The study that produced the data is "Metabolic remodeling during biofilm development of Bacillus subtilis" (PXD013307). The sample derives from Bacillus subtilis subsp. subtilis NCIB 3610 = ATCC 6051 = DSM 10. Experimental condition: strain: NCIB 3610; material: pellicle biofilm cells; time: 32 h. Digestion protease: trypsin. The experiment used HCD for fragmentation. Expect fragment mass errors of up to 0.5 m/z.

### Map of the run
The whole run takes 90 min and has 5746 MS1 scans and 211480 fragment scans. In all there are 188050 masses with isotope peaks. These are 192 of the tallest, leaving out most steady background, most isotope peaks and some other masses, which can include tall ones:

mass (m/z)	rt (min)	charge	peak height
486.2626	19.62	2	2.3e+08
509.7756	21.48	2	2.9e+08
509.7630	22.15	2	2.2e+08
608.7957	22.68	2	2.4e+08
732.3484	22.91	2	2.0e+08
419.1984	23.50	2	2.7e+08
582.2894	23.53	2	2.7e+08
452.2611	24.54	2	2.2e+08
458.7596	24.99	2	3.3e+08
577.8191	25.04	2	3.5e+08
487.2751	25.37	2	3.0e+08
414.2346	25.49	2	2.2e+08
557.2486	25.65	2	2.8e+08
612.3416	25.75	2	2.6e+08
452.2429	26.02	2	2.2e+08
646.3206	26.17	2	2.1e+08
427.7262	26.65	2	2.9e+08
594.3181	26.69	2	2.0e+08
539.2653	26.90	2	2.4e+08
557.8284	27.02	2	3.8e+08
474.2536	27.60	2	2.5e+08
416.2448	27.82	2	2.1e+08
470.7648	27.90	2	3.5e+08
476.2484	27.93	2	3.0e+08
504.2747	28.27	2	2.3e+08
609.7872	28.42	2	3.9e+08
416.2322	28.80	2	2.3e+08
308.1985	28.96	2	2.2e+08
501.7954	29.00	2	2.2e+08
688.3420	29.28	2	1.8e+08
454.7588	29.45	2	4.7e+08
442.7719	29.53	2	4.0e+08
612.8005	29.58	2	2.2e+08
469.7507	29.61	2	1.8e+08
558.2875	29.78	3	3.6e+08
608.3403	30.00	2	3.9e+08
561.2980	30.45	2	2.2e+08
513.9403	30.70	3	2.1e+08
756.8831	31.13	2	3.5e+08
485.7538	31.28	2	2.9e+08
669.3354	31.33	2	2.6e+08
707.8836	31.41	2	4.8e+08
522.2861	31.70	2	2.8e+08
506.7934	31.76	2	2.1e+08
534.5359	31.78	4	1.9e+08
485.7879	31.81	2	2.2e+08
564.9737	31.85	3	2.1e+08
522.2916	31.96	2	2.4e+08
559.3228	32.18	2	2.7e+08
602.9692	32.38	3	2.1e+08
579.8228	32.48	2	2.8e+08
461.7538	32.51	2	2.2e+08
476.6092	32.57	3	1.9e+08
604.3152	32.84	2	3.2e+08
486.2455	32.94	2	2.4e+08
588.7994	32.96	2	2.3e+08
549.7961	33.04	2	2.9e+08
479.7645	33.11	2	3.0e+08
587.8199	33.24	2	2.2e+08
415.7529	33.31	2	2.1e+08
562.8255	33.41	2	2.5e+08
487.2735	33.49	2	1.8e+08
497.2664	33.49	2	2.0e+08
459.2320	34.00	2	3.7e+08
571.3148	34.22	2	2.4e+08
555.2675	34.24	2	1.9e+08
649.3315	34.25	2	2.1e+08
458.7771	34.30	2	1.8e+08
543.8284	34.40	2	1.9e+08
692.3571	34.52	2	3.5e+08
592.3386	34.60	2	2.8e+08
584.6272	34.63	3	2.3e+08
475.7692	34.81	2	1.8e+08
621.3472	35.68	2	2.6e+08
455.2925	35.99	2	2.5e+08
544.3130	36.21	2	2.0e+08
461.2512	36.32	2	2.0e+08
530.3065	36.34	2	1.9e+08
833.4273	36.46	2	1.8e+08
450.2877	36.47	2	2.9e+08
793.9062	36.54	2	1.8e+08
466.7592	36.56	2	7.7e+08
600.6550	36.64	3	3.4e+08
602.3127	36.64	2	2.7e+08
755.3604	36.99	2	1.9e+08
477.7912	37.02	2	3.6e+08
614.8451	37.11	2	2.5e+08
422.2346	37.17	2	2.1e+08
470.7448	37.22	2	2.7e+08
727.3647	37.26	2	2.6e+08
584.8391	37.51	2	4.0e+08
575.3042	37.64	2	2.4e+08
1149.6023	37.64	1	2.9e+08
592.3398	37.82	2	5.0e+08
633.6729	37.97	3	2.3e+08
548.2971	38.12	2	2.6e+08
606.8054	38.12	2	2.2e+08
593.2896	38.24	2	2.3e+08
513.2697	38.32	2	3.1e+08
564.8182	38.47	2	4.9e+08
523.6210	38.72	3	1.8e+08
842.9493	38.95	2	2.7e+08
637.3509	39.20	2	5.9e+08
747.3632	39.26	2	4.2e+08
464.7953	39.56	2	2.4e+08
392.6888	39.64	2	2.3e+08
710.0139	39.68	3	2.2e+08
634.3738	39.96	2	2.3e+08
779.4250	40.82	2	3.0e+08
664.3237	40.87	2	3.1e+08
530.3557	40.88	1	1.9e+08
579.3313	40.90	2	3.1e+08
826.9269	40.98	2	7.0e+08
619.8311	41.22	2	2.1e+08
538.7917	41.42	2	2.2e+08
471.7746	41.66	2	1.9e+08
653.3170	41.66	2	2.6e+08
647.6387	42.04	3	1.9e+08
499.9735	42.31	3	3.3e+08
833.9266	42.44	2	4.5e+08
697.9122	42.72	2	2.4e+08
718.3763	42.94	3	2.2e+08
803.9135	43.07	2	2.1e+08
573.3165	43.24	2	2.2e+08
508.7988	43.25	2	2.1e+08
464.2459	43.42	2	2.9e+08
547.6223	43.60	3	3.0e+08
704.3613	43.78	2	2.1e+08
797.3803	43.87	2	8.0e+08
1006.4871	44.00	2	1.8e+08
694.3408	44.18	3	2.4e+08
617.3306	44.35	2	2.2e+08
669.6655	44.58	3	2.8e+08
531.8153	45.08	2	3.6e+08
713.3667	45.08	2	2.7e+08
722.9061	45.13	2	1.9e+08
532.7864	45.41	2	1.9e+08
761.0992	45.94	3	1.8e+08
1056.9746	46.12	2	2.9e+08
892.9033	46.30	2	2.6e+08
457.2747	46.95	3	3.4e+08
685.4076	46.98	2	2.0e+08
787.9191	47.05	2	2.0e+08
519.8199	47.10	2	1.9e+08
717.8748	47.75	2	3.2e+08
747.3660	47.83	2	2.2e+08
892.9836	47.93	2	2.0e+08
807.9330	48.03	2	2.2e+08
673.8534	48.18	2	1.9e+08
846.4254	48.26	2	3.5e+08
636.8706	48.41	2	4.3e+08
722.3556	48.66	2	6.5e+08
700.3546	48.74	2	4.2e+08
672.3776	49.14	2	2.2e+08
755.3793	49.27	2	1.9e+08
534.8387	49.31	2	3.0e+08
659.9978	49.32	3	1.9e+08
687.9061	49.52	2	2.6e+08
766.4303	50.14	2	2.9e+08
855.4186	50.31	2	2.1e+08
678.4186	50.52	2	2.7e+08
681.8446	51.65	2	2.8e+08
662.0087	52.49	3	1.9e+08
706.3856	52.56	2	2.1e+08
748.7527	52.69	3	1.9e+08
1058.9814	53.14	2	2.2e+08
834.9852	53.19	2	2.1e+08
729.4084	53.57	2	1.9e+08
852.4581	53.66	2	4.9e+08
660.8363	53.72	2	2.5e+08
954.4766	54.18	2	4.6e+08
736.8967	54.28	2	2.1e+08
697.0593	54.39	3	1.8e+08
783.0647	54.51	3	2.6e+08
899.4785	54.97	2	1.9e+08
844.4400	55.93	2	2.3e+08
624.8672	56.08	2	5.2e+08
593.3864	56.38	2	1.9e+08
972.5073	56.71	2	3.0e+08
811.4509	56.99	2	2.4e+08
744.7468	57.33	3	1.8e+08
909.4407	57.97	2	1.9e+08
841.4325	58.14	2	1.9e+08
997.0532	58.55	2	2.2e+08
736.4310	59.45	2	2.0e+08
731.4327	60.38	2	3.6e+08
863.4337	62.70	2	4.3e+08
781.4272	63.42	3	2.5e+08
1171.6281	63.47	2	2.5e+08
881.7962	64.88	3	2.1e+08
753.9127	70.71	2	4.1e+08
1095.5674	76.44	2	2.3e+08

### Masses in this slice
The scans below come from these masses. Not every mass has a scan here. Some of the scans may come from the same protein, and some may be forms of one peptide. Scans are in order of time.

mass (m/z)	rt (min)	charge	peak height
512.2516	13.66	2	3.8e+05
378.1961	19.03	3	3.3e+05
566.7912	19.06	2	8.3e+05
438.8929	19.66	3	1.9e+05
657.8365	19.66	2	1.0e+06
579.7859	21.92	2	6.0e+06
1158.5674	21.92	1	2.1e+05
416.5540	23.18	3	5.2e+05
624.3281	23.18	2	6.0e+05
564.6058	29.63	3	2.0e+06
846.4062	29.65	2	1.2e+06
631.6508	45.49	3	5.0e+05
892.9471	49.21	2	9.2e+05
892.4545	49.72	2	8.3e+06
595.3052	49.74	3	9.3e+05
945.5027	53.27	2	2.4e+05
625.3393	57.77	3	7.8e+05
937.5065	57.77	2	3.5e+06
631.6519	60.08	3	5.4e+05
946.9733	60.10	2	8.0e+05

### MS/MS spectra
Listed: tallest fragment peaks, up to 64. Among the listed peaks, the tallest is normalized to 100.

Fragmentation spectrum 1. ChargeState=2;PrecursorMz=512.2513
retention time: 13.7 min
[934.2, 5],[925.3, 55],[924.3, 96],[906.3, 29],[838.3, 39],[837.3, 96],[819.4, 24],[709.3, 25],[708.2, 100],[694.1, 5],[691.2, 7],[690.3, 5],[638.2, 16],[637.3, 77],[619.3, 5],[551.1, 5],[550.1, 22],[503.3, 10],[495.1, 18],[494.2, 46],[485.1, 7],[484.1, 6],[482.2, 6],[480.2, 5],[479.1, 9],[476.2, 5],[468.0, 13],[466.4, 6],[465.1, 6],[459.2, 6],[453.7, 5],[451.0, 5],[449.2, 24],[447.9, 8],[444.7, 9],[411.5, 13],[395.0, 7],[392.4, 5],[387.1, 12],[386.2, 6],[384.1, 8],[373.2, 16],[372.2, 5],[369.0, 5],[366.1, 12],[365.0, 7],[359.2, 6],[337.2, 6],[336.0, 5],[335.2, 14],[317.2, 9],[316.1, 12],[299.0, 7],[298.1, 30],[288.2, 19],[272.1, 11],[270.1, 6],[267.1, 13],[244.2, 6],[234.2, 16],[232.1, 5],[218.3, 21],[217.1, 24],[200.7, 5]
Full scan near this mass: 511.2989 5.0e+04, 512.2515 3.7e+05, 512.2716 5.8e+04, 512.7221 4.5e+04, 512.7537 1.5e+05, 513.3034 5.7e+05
Fragment annotation: 234.2 y2+ +SK; 335.2 y3+ +T; 449.2 y4+ +N; 550.1 y5+ +T; 637.3 y6+ +S; 708.2 y7+ +A; 837.3 y8+ +E; 924.3 y9+ +S; 316.1 b3+ +VSE; 387.1 b4+ +A; 217.1 y2-NH3+; 619.3 y6-H2O+; 690.3 y7-H2O+; 691.2 y7-NH3+; 819.4 y8-H2O+; 906.3 y9-H2O+; 298.1 b3-H2O+; 369.0 b4-H2O+; 288.2 a3+; 359.2 a4+; 503.3 p-H2O++; 551.1 y5+ isotope; 638.2 y6+ isotope; 709.3 y7+ isotope; 838.3 y8+ isotope; 925.3 y9+ isotope
Hits:
1) VSEASTNTSK | 0.99
Source protein: Toxin YqcG (yqcG, P45942)

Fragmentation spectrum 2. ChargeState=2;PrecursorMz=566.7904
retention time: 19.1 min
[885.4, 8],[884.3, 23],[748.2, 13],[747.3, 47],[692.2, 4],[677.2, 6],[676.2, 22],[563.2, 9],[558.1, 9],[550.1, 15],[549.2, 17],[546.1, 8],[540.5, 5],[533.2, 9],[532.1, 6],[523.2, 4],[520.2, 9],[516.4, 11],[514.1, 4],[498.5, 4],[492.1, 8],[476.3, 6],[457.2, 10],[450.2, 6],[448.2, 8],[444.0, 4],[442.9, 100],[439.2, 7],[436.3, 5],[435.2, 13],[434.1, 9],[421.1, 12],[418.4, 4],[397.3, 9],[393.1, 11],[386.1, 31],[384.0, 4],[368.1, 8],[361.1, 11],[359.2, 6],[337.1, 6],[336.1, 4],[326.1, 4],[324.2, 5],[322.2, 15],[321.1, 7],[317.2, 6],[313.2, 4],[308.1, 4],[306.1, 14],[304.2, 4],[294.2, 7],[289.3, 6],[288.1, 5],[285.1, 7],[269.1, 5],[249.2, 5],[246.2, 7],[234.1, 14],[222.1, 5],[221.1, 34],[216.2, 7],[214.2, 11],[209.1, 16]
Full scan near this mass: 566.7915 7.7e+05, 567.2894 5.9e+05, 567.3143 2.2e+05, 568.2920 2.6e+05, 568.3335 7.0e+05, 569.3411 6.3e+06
Fragment annotation: 234.1 y2+ +SK; 321.1 y3+ +S; 435.2 y4+ +N; 563.2 y5+ +Q; 676.2 y6+ +L; 747.3 y7+ +A; 884.3 y8+ +H; 442.9 y8++; 516.4 y9++ +F; 249.2 b2+ +TF; 386.1 b3+ +H; 457.2 b4+ +A; 546.1 y5-NH3+; 368.1 b3-H2O+; 439.2 b4-H2O+; 221.1 a2+; 436.3 y4+ isotope; 677.2 y6+ isotope; 748.2 y7+ isotope; 885.4 y8+ isotope
Hits:
1) TFHALQNSSK | 0.99
Source protein: Toxin YqcG (yqcG, P45942)

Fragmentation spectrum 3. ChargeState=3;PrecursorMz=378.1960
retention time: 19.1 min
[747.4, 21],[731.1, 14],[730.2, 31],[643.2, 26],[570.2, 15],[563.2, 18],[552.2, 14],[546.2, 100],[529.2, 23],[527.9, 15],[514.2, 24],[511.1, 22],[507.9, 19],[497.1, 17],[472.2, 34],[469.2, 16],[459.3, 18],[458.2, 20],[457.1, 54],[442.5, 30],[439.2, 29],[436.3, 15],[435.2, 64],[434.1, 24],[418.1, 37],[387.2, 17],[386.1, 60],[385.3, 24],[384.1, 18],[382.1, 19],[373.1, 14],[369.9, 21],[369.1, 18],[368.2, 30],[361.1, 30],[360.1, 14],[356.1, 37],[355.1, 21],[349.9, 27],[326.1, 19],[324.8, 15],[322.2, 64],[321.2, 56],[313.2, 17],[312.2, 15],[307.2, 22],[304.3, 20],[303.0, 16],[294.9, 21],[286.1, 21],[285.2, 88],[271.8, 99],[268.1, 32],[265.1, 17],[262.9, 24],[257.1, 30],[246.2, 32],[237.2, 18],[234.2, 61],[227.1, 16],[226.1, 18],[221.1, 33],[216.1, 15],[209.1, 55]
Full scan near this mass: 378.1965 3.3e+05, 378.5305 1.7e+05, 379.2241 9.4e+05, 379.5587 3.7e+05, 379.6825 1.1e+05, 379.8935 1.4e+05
Same neutral mass as scan 2, at another charge and at about the same time. Shared peaks include scan 2's b3+, b4+, y2+, y3+, y4+, y5+ and y7+.
Fragment annotation: 234.2 y2+ +SK; 321.2 y3+ +S; 435.2 y4+ +N; 563.2 y5+ +Q; 747.4 y7+ +AL; 386.1 b3+ +TFH; 457.1 b4+ +A; 349.9 b6++ +LQ; 216.1 y2-H2O+; 552.2 b5-H2O+; 221.1 a2+; 387.2 b3+ isotope; 436.3 y4+ isotope; 458.2 b4+ isotope
Hits:
1) TFHALQNSSK | 0.99
Source protein: Toxin YqcG (yqcG, P45942)

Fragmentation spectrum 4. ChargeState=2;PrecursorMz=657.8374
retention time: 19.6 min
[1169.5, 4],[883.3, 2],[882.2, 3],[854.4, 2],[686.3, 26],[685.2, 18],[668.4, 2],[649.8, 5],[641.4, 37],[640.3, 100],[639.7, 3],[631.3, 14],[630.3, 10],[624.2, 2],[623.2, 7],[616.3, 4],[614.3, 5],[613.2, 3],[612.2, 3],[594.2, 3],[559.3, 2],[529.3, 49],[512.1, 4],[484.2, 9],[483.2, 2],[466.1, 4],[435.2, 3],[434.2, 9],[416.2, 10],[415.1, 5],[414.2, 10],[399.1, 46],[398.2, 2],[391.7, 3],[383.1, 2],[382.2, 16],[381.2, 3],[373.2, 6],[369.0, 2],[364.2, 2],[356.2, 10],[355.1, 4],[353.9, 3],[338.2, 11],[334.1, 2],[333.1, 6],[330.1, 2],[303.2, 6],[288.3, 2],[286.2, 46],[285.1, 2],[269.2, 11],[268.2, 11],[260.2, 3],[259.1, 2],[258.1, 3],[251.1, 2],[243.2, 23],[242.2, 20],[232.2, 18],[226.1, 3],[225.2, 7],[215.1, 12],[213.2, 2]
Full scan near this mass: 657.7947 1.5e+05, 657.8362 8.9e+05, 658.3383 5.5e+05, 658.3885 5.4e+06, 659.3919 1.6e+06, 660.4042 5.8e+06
Fragment annotation: 333.1 y3+ +GEK; 434.2 y4+ +T; 630.3 y6+ +PV; 373.2 y7++ +D; 414.2 b4+; 685.2 b7+ +GVD; 258.1 y2-H2O+; 416.2 y4-H2O+; 612.2 y6-H2O+; 613.2 y6-NH3+; 668.4 b7-NH3+; 435.2 y4+ isotope
Hits:
1) RAADGVDPVTGEK | 0.90
Source protein: Toxin YqcG (yqcG, P45942)

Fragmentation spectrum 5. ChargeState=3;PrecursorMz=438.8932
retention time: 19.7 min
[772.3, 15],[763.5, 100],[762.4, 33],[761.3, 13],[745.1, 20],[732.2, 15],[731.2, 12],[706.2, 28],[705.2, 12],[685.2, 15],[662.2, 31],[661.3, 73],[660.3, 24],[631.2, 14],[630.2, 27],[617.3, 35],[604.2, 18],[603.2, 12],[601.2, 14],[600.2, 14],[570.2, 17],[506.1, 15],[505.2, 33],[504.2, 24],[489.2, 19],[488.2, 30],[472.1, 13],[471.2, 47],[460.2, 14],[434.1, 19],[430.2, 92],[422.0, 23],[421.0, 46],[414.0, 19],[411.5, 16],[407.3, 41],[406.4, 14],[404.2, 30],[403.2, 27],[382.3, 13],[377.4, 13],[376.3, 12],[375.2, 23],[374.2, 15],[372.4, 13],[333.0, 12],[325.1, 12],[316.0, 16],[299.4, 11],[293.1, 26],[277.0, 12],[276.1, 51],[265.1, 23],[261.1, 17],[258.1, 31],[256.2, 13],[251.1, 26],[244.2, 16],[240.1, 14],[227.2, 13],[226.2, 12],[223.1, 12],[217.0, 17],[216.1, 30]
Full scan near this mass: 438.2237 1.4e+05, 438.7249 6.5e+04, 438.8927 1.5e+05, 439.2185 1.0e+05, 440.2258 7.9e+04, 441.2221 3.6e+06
Same neutral mass as scan 4, in a different charge state and at about the same time. Shared peaks include that scan's b7+, y3+, y4+ and y6+.
Fragment annotation: 276.1 y2+ +EK; 333.0 y3+ +G; 434.1 y4+ +T; 630.2 y6+ +PV; 471.2 b5+; 570.2 b6+ +V; 685.2 b7+ +D; 472.1 b5+ isotope; 631.2 y6+ isotope
Hits:
1) RAADGVDPVTGEK | 0.98
Source protein: Toxin YqcG (yqcG, P45942)

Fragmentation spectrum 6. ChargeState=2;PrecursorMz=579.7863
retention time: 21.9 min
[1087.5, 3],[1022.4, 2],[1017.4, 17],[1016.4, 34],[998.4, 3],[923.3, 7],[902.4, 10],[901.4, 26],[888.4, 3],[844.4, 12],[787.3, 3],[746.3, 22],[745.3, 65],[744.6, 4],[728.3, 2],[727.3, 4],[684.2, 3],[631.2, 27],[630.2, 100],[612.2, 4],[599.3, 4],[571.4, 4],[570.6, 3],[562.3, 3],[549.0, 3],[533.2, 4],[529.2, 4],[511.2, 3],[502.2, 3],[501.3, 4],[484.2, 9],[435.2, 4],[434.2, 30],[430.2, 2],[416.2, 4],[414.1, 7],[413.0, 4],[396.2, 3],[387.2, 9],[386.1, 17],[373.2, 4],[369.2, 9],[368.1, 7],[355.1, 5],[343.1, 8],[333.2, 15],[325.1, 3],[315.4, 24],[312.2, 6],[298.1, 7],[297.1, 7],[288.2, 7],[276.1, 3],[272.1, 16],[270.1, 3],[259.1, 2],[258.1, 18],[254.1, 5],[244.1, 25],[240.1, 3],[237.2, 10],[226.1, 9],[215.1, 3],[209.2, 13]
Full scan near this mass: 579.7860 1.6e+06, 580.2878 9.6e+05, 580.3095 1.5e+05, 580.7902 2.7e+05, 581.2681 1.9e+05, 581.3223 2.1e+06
Compared with scan 5, the neutral mass is about 156.10 Da lighter. Shared peaks include that scan's y2+, y3+, y4+ and y6+. Shifted by that mass: scan 5's b6+ to 414.1 (b5+ here), b7+ to 529.2 (b6+ here).
Fragment annotation: 276.1 y2+ +EK; 333.2 y3+ +G; 434.2 y4+ +T; 533.2 y5+ +V; 630.2 y6+ +P; 745.3 y7+ +D; 373.2 y7++; 844.4 y8+ +V; 901.4 y9+ +G; 1016.4 y10+ +D; 1087.5 y11+ +A; 258.1 b3+ +AAD; 414.1 b5+ +GV; 529.2 b6+ +D; 416.2 y4-H2O+; 612.2 y6-H2O+; 727.3 y7-H2O+; 998.4 y10-H2O+; 240.1 b3-H2O+; 297.1 b4-H2O+; 396.2 b5-H2O+; 511.2 b6-H2O+; 386.1 a5+; 435.2 y4+ isotope; 631.2 y6+ isotope; 746.3 y7+ isotope; 902.4 y9+ isotope; 1017.4 y10+ isotope
Hits:
1) AADGVDPVTGEK | 0.99
Source protein: Toxin YqcG (yqcG, P45942)

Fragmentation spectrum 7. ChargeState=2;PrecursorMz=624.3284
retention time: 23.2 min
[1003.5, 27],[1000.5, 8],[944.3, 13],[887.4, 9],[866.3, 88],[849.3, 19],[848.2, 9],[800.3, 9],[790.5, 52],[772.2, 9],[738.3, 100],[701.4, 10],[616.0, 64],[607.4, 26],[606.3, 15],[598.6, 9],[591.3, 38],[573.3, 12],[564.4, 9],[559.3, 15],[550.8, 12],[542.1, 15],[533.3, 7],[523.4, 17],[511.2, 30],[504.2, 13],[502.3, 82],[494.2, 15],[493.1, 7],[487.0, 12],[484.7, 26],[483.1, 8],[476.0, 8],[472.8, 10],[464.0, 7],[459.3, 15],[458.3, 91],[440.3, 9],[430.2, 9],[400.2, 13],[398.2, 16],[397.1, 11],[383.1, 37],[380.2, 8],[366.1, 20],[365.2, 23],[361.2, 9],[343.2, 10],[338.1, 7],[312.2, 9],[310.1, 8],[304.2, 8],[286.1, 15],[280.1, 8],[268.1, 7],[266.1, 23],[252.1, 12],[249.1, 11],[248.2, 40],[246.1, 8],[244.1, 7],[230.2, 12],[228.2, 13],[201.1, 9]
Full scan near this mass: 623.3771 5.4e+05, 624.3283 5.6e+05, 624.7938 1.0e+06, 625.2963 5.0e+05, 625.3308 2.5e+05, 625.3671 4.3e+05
Fragment annotation: 248.2 y2+ +TK; 458.3 y4+ +PL; 573.3 y5+ +D; 701.4 y6+ +K; 472.8 y9++ +GSV; 523.4 y10++ +T; 304.2 b3+ +DST; 790.5 b8+; 1000.5 b10+ +PL; 230.2 y2-H2O+; 440.3 y4-H2O+; 464.0 y9-H2O++; 286.1 b3-H2O+; 430.2 b5-H2O+; 343.2 b4-H2O+ or y3-H2O+; 361.2 y3+ or b4+; 887.4 b9+ or y8+; 459.3 y4+ isotope
Hits:
1) DSTGSVKDPLTK | 0.99
Source protein: Toxin YqcG (yqcG, P45942)

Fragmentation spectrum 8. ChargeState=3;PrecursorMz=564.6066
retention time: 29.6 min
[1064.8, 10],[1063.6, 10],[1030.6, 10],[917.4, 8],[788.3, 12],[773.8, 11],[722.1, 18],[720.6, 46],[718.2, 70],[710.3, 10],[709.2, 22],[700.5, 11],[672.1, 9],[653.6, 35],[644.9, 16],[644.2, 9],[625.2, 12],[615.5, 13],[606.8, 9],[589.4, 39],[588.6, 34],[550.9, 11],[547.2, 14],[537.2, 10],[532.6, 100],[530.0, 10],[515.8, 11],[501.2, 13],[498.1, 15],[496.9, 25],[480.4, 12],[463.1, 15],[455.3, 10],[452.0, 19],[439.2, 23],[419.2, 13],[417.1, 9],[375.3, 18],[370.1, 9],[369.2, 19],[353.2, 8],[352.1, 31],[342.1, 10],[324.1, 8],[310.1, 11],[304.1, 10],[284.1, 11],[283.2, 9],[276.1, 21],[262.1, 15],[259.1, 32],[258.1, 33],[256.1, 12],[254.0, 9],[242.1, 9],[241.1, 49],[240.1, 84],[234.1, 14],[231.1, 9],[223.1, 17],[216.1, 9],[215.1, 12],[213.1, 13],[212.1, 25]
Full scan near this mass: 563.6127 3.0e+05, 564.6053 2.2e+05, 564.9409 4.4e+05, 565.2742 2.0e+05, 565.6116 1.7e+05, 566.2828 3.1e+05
Fragment annotation: 276.1 y2+ +EK; 439.2 y3+ +Y; 625.2 y4+ +W; 722.1 y5+ +P; 496.9 y7++ +NR; 1063.6 y8+ +A; 532.6 y8++; 588.6 y9++ +L; 653.6 y10++ +E; 718.2 y11++ +E; 258.1 b2+ +EQ; 240.1 b2-H2O+; 369.2 b3-H2O+; 498.1 b4-H2O+
Hits:
1) EQEELANRPWYEK | 0.99
Source protein: Toxin YqcG (yqcG, P45942)

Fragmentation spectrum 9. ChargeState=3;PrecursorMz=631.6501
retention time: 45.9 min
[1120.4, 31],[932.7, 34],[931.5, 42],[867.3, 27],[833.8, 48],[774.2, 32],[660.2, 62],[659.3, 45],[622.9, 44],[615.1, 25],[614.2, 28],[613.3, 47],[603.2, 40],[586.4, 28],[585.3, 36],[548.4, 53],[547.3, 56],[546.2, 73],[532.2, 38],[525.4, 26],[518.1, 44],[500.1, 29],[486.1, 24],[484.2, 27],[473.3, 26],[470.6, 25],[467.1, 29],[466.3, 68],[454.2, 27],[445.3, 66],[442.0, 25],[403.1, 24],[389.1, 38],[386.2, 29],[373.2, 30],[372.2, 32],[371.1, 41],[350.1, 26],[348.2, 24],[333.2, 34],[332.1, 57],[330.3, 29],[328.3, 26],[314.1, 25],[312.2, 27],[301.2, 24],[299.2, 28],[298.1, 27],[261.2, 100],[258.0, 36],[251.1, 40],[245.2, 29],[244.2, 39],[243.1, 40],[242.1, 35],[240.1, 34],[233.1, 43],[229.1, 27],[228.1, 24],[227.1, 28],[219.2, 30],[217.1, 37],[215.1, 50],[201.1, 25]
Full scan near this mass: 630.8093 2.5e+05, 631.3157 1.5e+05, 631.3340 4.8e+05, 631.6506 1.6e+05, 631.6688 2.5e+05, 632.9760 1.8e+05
Fragment annotation: 258.0 b2+ +QE; 386.2 b3+ +Q; 473.3 b4+ +S; 229.1 y2-NH3+
Hits:
1) QEQSLSGAMAMLVPFGAR | 0.50
Source protein: Toxin YqcG (yqcG, P45942), if the peptide is right

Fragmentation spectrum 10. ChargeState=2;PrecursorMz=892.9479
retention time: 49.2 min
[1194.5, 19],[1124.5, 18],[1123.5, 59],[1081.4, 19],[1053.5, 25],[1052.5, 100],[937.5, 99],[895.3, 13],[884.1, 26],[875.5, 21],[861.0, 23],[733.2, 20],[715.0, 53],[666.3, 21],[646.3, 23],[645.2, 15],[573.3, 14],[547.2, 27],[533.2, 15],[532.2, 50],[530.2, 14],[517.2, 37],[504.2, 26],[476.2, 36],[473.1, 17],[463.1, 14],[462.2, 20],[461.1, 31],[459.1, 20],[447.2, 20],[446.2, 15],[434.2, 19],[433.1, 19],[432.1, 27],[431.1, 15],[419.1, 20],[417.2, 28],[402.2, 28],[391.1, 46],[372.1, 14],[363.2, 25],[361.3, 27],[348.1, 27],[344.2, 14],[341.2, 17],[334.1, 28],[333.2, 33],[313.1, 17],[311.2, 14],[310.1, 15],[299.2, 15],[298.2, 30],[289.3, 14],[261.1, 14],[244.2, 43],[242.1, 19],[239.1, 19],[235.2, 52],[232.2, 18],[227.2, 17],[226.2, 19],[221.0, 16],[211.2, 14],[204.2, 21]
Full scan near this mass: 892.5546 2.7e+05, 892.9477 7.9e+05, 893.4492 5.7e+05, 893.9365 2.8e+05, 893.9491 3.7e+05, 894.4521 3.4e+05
Fragment annotation: -
Hits: no peptide assigned

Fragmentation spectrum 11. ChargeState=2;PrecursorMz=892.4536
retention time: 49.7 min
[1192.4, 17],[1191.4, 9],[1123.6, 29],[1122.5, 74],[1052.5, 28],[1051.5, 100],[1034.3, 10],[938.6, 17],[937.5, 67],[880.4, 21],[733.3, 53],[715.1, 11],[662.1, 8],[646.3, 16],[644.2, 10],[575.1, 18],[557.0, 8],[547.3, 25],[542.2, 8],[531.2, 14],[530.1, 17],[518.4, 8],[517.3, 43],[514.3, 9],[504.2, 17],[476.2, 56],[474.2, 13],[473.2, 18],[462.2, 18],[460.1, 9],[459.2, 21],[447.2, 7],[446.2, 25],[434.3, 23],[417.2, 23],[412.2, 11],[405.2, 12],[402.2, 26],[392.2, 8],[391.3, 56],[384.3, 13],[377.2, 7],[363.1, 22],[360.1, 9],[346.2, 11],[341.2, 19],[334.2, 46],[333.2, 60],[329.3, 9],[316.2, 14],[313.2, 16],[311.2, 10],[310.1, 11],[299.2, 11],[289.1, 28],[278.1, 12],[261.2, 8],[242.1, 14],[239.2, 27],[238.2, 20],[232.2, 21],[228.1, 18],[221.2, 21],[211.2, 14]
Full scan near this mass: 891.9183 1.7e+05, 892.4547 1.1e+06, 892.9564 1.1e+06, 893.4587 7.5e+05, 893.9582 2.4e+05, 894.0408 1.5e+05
Fragment annotation: 232.2 y2+ +GR; 333.2 y3+ +T; 446.2 y4+ +I; 517.3 y5+ +A; 646.3 y6+ +E; 880.4 y8+ +FS; 937.5 y9+ +G; 1051.5 y10+ +N; 1122.5 y11+ +A; 391.3 b4+; 504.2 b5+ +L; 476.2 a5+; 547.3 a6+; 316.2 b3-H2O+ or y3-NH3+; 733.3 y7+ or b8+; 392.2 b4+ isotope; 447.2 y4+ isotope; 518.4 y5+ isotope; 938.6 y9+ isotope; 1052.5 y10+ isotope; 1123.6 y11+ isotope
Hits:
1) GLYGLASANGFSEAITGR | 0.99
Source protein: Toxin YqcG (yqcG, P45942)

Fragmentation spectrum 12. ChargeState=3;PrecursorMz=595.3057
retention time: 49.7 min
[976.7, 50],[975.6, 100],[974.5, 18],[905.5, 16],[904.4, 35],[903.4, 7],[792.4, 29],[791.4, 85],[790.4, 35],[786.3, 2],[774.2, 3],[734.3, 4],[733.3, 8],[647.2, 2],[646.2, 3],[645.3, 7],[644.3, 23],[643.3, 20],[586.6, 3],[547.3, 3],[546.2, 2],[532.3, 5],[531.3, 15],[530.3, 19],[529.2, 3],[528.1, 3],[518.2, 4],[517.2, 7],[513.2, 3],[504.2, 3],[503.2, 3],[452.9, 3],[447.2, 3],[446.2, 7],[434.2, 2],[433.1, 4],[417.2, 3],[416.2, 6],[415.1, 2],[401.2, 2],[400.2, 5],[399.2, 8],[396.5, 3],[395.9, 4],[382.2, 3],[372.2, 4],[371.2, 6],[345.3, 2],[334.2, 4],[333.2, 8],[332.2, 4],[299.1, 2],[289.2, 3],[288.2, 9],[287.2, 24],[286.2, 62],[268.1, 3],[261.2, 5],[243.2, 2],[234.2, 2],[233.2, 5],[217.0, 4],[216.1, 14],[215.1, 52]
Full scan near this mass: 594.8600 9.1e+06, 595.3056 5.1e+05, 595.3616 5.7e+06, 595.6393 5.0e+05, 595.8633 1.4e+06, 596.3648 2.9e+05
Fragment annotation: 333.2 y3+ +TGR; 446.2 y4+ +I; 904.4 b10+; 644.3 b7-H2O+; 645.3 b7-H2O+ isotope; 905.5 b10+ isotope
Hits:
1) GLYGLASANGFSEAITGR | 0.90
Source protein: Toxin YqcG (yqcG, P45942)

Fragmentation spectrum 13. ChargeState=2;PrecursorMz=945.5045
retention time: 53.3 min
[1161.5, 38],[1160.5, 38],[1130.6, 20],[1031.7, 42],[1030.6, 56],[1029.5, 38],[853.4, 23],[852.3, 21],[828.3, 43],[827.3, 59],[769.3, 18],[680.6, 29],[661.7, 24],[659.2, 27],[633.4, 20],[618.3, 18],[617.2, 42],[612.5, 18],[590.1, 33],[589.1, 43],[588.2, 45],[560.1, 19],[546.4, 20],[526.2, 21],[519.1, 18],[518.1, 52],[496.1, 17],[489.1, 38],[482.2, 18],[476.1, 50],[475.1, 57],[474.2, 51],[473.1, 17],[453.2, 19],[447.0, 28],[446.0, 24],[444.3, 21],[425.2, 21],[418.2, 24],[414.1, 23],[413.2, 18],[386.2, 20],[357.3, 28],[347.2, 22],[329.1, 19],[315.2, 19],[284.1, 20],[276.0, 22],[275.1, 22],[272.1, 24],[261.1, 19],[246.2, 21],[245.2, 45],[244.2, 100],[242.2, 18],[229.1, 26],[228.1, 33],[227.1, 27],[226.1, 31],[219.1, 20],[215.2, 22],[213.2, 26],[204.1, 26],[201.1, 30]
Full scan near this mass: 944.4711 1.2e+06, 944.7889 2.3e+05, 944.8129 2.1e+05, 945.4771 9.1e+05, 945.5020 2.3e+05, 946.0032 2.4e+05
Fragment annotation: 204.1 y2+ +GK; 275.1 y3+ +A; 518.1 y5+ +GW; 617.2 y6+ +V; 827.3 y8+ +PI; 1160.5 y11+ +GYI; 588.2 b7+; 659.2 b8+ +A; 769.3 b10-H2O+; 489.1 a6+; 560.1 a7+; 519.1 y5+ isotope; 618.3 y6+ isotope
Hits:
1) VAAGAM(+15.99)AAAGYIPIVGWAGK | 0.90
Source protein: Toxin YqcG (yqcG, P45942)

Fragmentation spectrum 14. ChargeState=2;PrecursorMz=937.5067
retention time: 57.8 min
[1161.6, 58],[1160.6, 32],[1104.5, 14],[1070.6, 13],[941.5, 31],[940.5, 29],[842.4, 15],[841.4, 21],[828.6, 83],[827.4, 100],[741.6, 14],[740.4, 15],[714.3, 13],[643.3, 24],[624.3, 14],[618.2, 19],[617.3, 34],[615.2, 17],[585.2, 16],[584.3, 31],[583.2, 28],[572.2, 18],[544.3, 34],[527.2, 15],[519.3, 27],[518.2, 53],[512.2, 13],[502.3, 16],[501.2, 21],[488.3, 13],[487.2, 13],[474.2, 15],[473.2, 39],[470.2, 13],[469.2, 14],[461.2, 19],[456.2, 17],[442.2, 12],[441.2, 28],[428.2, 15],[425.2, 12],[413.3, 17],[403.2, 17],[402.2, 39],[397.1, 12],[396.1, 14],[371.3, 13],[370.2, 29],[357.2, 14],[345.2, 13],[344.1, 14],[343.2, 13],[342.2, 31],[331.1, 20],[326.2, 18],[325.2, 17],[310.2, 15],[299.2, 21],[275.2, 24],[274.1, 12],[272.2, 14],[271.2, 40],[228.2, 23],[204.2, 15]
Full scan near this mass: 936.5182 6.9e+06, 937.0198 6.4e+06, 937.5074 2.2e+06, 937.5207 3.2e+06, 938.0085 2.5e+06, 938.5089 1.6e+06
Relative to scan 13, the neutral mass is about 16.00 Da lighter. Shared peaks include that scan's y2+, y3+, y5+, y6+, y8+ and y11+. Moved by the same mass: scan 13's b7+ to 572.2, b8+ to 643.3.
Fragment annotation: 204.2 y2+ +GK; 275.2 y3+ +A; 461.2 y4+ +W; 518.2 y5+ +G; 617.3 y6+ +V; 827.4 y8+ +PI; 940.5 y9+ +I; 1160.6 y11+ +GY; 299.2 b4+; 370.2 b5+ +A; 501.2 b6+ +M; 572.2 b7+ +A; 643.3 b8+ +A; 714.3 b9+ +A; 271.2 a4+; 342.2 a5+; 473.2 a6+; 544.3 a7+; 615.2 a8+
Hits:
1) VAAGAMAAAGYIPIVGWAGK | 0.99
Source protein: Toxin YqcG (yqcG, P45942)

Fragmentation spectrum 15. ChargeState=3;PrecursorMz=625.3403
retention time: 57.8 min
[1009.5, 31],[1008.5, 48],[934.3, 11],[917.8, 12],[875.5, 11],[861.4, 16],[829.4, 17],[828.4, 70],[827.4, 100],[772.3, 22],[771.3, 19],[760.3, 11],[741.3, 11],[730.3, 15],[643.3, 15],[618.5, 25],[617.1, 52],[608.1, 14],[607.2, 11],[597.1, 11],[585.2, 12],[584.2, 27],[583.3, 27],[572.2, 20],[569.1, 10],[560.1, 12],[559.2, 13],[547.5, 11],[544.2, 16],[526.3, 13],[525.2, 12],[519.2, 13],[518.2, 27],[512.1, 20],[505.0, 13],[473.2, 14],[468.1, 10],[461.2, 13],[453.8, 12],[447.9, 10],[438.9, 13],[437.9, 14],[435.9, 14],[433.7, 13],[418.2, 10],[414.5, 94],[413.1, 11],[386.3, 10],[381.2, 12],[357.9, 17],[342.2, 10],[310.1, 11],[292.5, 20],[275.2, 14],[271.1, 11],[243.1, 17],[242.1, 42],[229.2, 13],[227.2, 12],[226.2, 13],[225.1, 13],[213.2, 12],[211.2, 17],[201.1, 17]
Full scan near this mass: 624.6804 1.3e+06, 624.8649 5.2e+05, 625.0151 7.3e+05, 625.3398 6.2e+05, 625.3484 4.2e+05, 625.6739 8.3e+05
Same neutral mass as scan 14, at another charge and at about the same time. Shared peaks include scan 14's b7+, b8+, y3+, y4+, y5+, y6+ and y8+.
Fragment annotation: 275.2 y3+ +AGK; 461.2 y4+ +W; 518.2 y5+ +G; 617.1 y6+ +V; 730.3 y7+ +I; 827.4 y8+ +P; 414.5 y8++; 242.1 b3+ +VAA; 572.2 b7+; 643.3 b8+ +A; 771.3 b10+ +AG; 386.3 b10++; 934.3 b11+ +Y; 473.2 a6+
Hits:
1) VAAGAMAAAGYIPIVGWAGK | 0.99
Source protein: Toxin YqcG (yqcG, P45942)

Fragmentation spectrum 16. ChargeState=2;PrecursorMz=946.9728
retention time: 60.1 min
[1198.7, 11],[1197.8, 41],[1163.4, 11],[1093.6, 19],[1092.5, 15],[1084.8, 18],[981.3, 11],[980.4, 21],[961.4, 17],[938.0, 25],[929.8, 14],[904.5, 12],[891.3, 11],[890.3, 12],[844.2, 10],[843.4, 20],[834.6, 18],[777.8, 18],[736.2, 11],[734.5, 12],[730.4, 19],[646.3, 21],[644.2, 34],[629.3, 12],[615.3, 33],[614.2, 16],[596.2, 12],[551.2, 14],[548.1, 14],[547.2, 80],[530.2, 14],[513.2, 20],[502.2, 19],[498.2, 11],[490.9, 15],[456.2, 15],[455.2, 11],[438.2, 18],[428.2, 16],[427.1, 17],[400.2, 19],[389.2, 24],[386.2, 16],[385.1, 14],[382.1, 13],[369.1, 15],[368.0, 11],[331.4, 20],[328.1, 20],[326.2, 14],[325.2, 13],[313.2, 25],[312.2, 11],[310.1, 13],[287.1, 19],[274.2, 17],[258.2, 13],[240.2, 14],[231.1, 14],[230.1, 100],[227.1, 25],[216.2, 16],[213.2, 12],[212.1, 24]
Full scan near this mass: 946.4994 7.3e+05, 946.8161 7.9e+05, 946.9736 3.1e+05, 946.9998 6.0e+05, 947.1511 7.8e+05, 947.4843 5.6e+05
Fragment annotation: 547.2 y5+; 646.3 y6+ +V; 890.3 y8+ +ML; 961.4 y9+ +A; 1092.5 y10+ +M; 1163.4 y11+ +A; 258.2 b2+ +QE; 386.2 b3+ +Q; 730.4 b7+; 530.2 y5-NH3+; 629.3 y6-NH3+; 240.2 b2-H2O+; 368.0 b3-H2O+; 369.1 b3-NH3+; 455.2 b4-H2O+; 456.2 b4-NH3+; 230.1 a2+; 938.0 p-H2O++; 548.1 y5+ isotope
Hits:
1) QEQSLSGAMAMLVPFGAR | 0.90
Source protein: Toxin YqcG (yqcG, P45942)

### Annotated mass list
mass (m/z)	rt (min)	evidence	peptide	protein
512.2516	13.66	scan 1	VSEASTNTSK	yqcG
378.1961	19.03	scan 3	TFHALQNSSK	yqcG
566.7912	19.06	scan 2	TFHALQNSSK	yqcG
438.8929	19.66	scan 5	RAADGVDPVTGEK	yqcG
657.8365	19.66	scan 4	RAADGVDPVTGEK	yqcG
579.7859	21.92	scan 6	AADGVDPVTGEK	yqcG
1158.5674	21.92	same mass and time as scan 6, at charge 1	AADGVDPVTGEK	yqcG
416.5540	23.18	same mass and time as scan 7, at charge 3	DSTGSVKDPLTK	yqcG
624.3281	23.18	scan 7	DSTGSVKDPLTK	yqcG
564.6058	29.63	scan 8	EQEELANRPWYEK	yqcG
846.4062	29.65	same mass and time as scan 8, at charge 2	EQEELANRPWYEK	yqcG
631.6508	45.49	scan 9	QEQSLSGAMAMLVPFGAR (only a guess)	yqcG, if the peptide is right
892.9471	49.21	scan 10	not assigned	-
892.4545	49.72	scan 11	GLYGLASANGFSEAITGR	yqcG
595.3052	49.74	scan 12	GLYGLASANGFSEAITGR	yqcG
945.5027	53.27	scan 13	VAAGAM(+15.99)AAAGYIPIVGWAGK	yqcG
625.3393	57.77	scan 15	VAAGAMAAAGYIPIVGWAGK	yqcG
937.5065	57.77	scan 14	VAAGAMAAAGYIPIVGWAGK	yqcG
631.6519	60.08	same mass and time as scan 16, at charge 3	QEQSLSGAMAMLVPFGAR	yqcG
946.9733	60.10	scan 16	QEQSLSGAMAMLVPFGAR	yqcG

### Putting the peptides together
- Scans 1, 2, 3, 4, 5, 6, 7, 8, 11, 12, 13, 14, 15 and 16: 9 peptides of Toxin YqcG (yqcG, P45942). These scans cover residues 244-256, 276-288, 295-314, 344-371, 383-400, 414-423 and 451-462 of its 531 residues. Scan 9 may belong here too.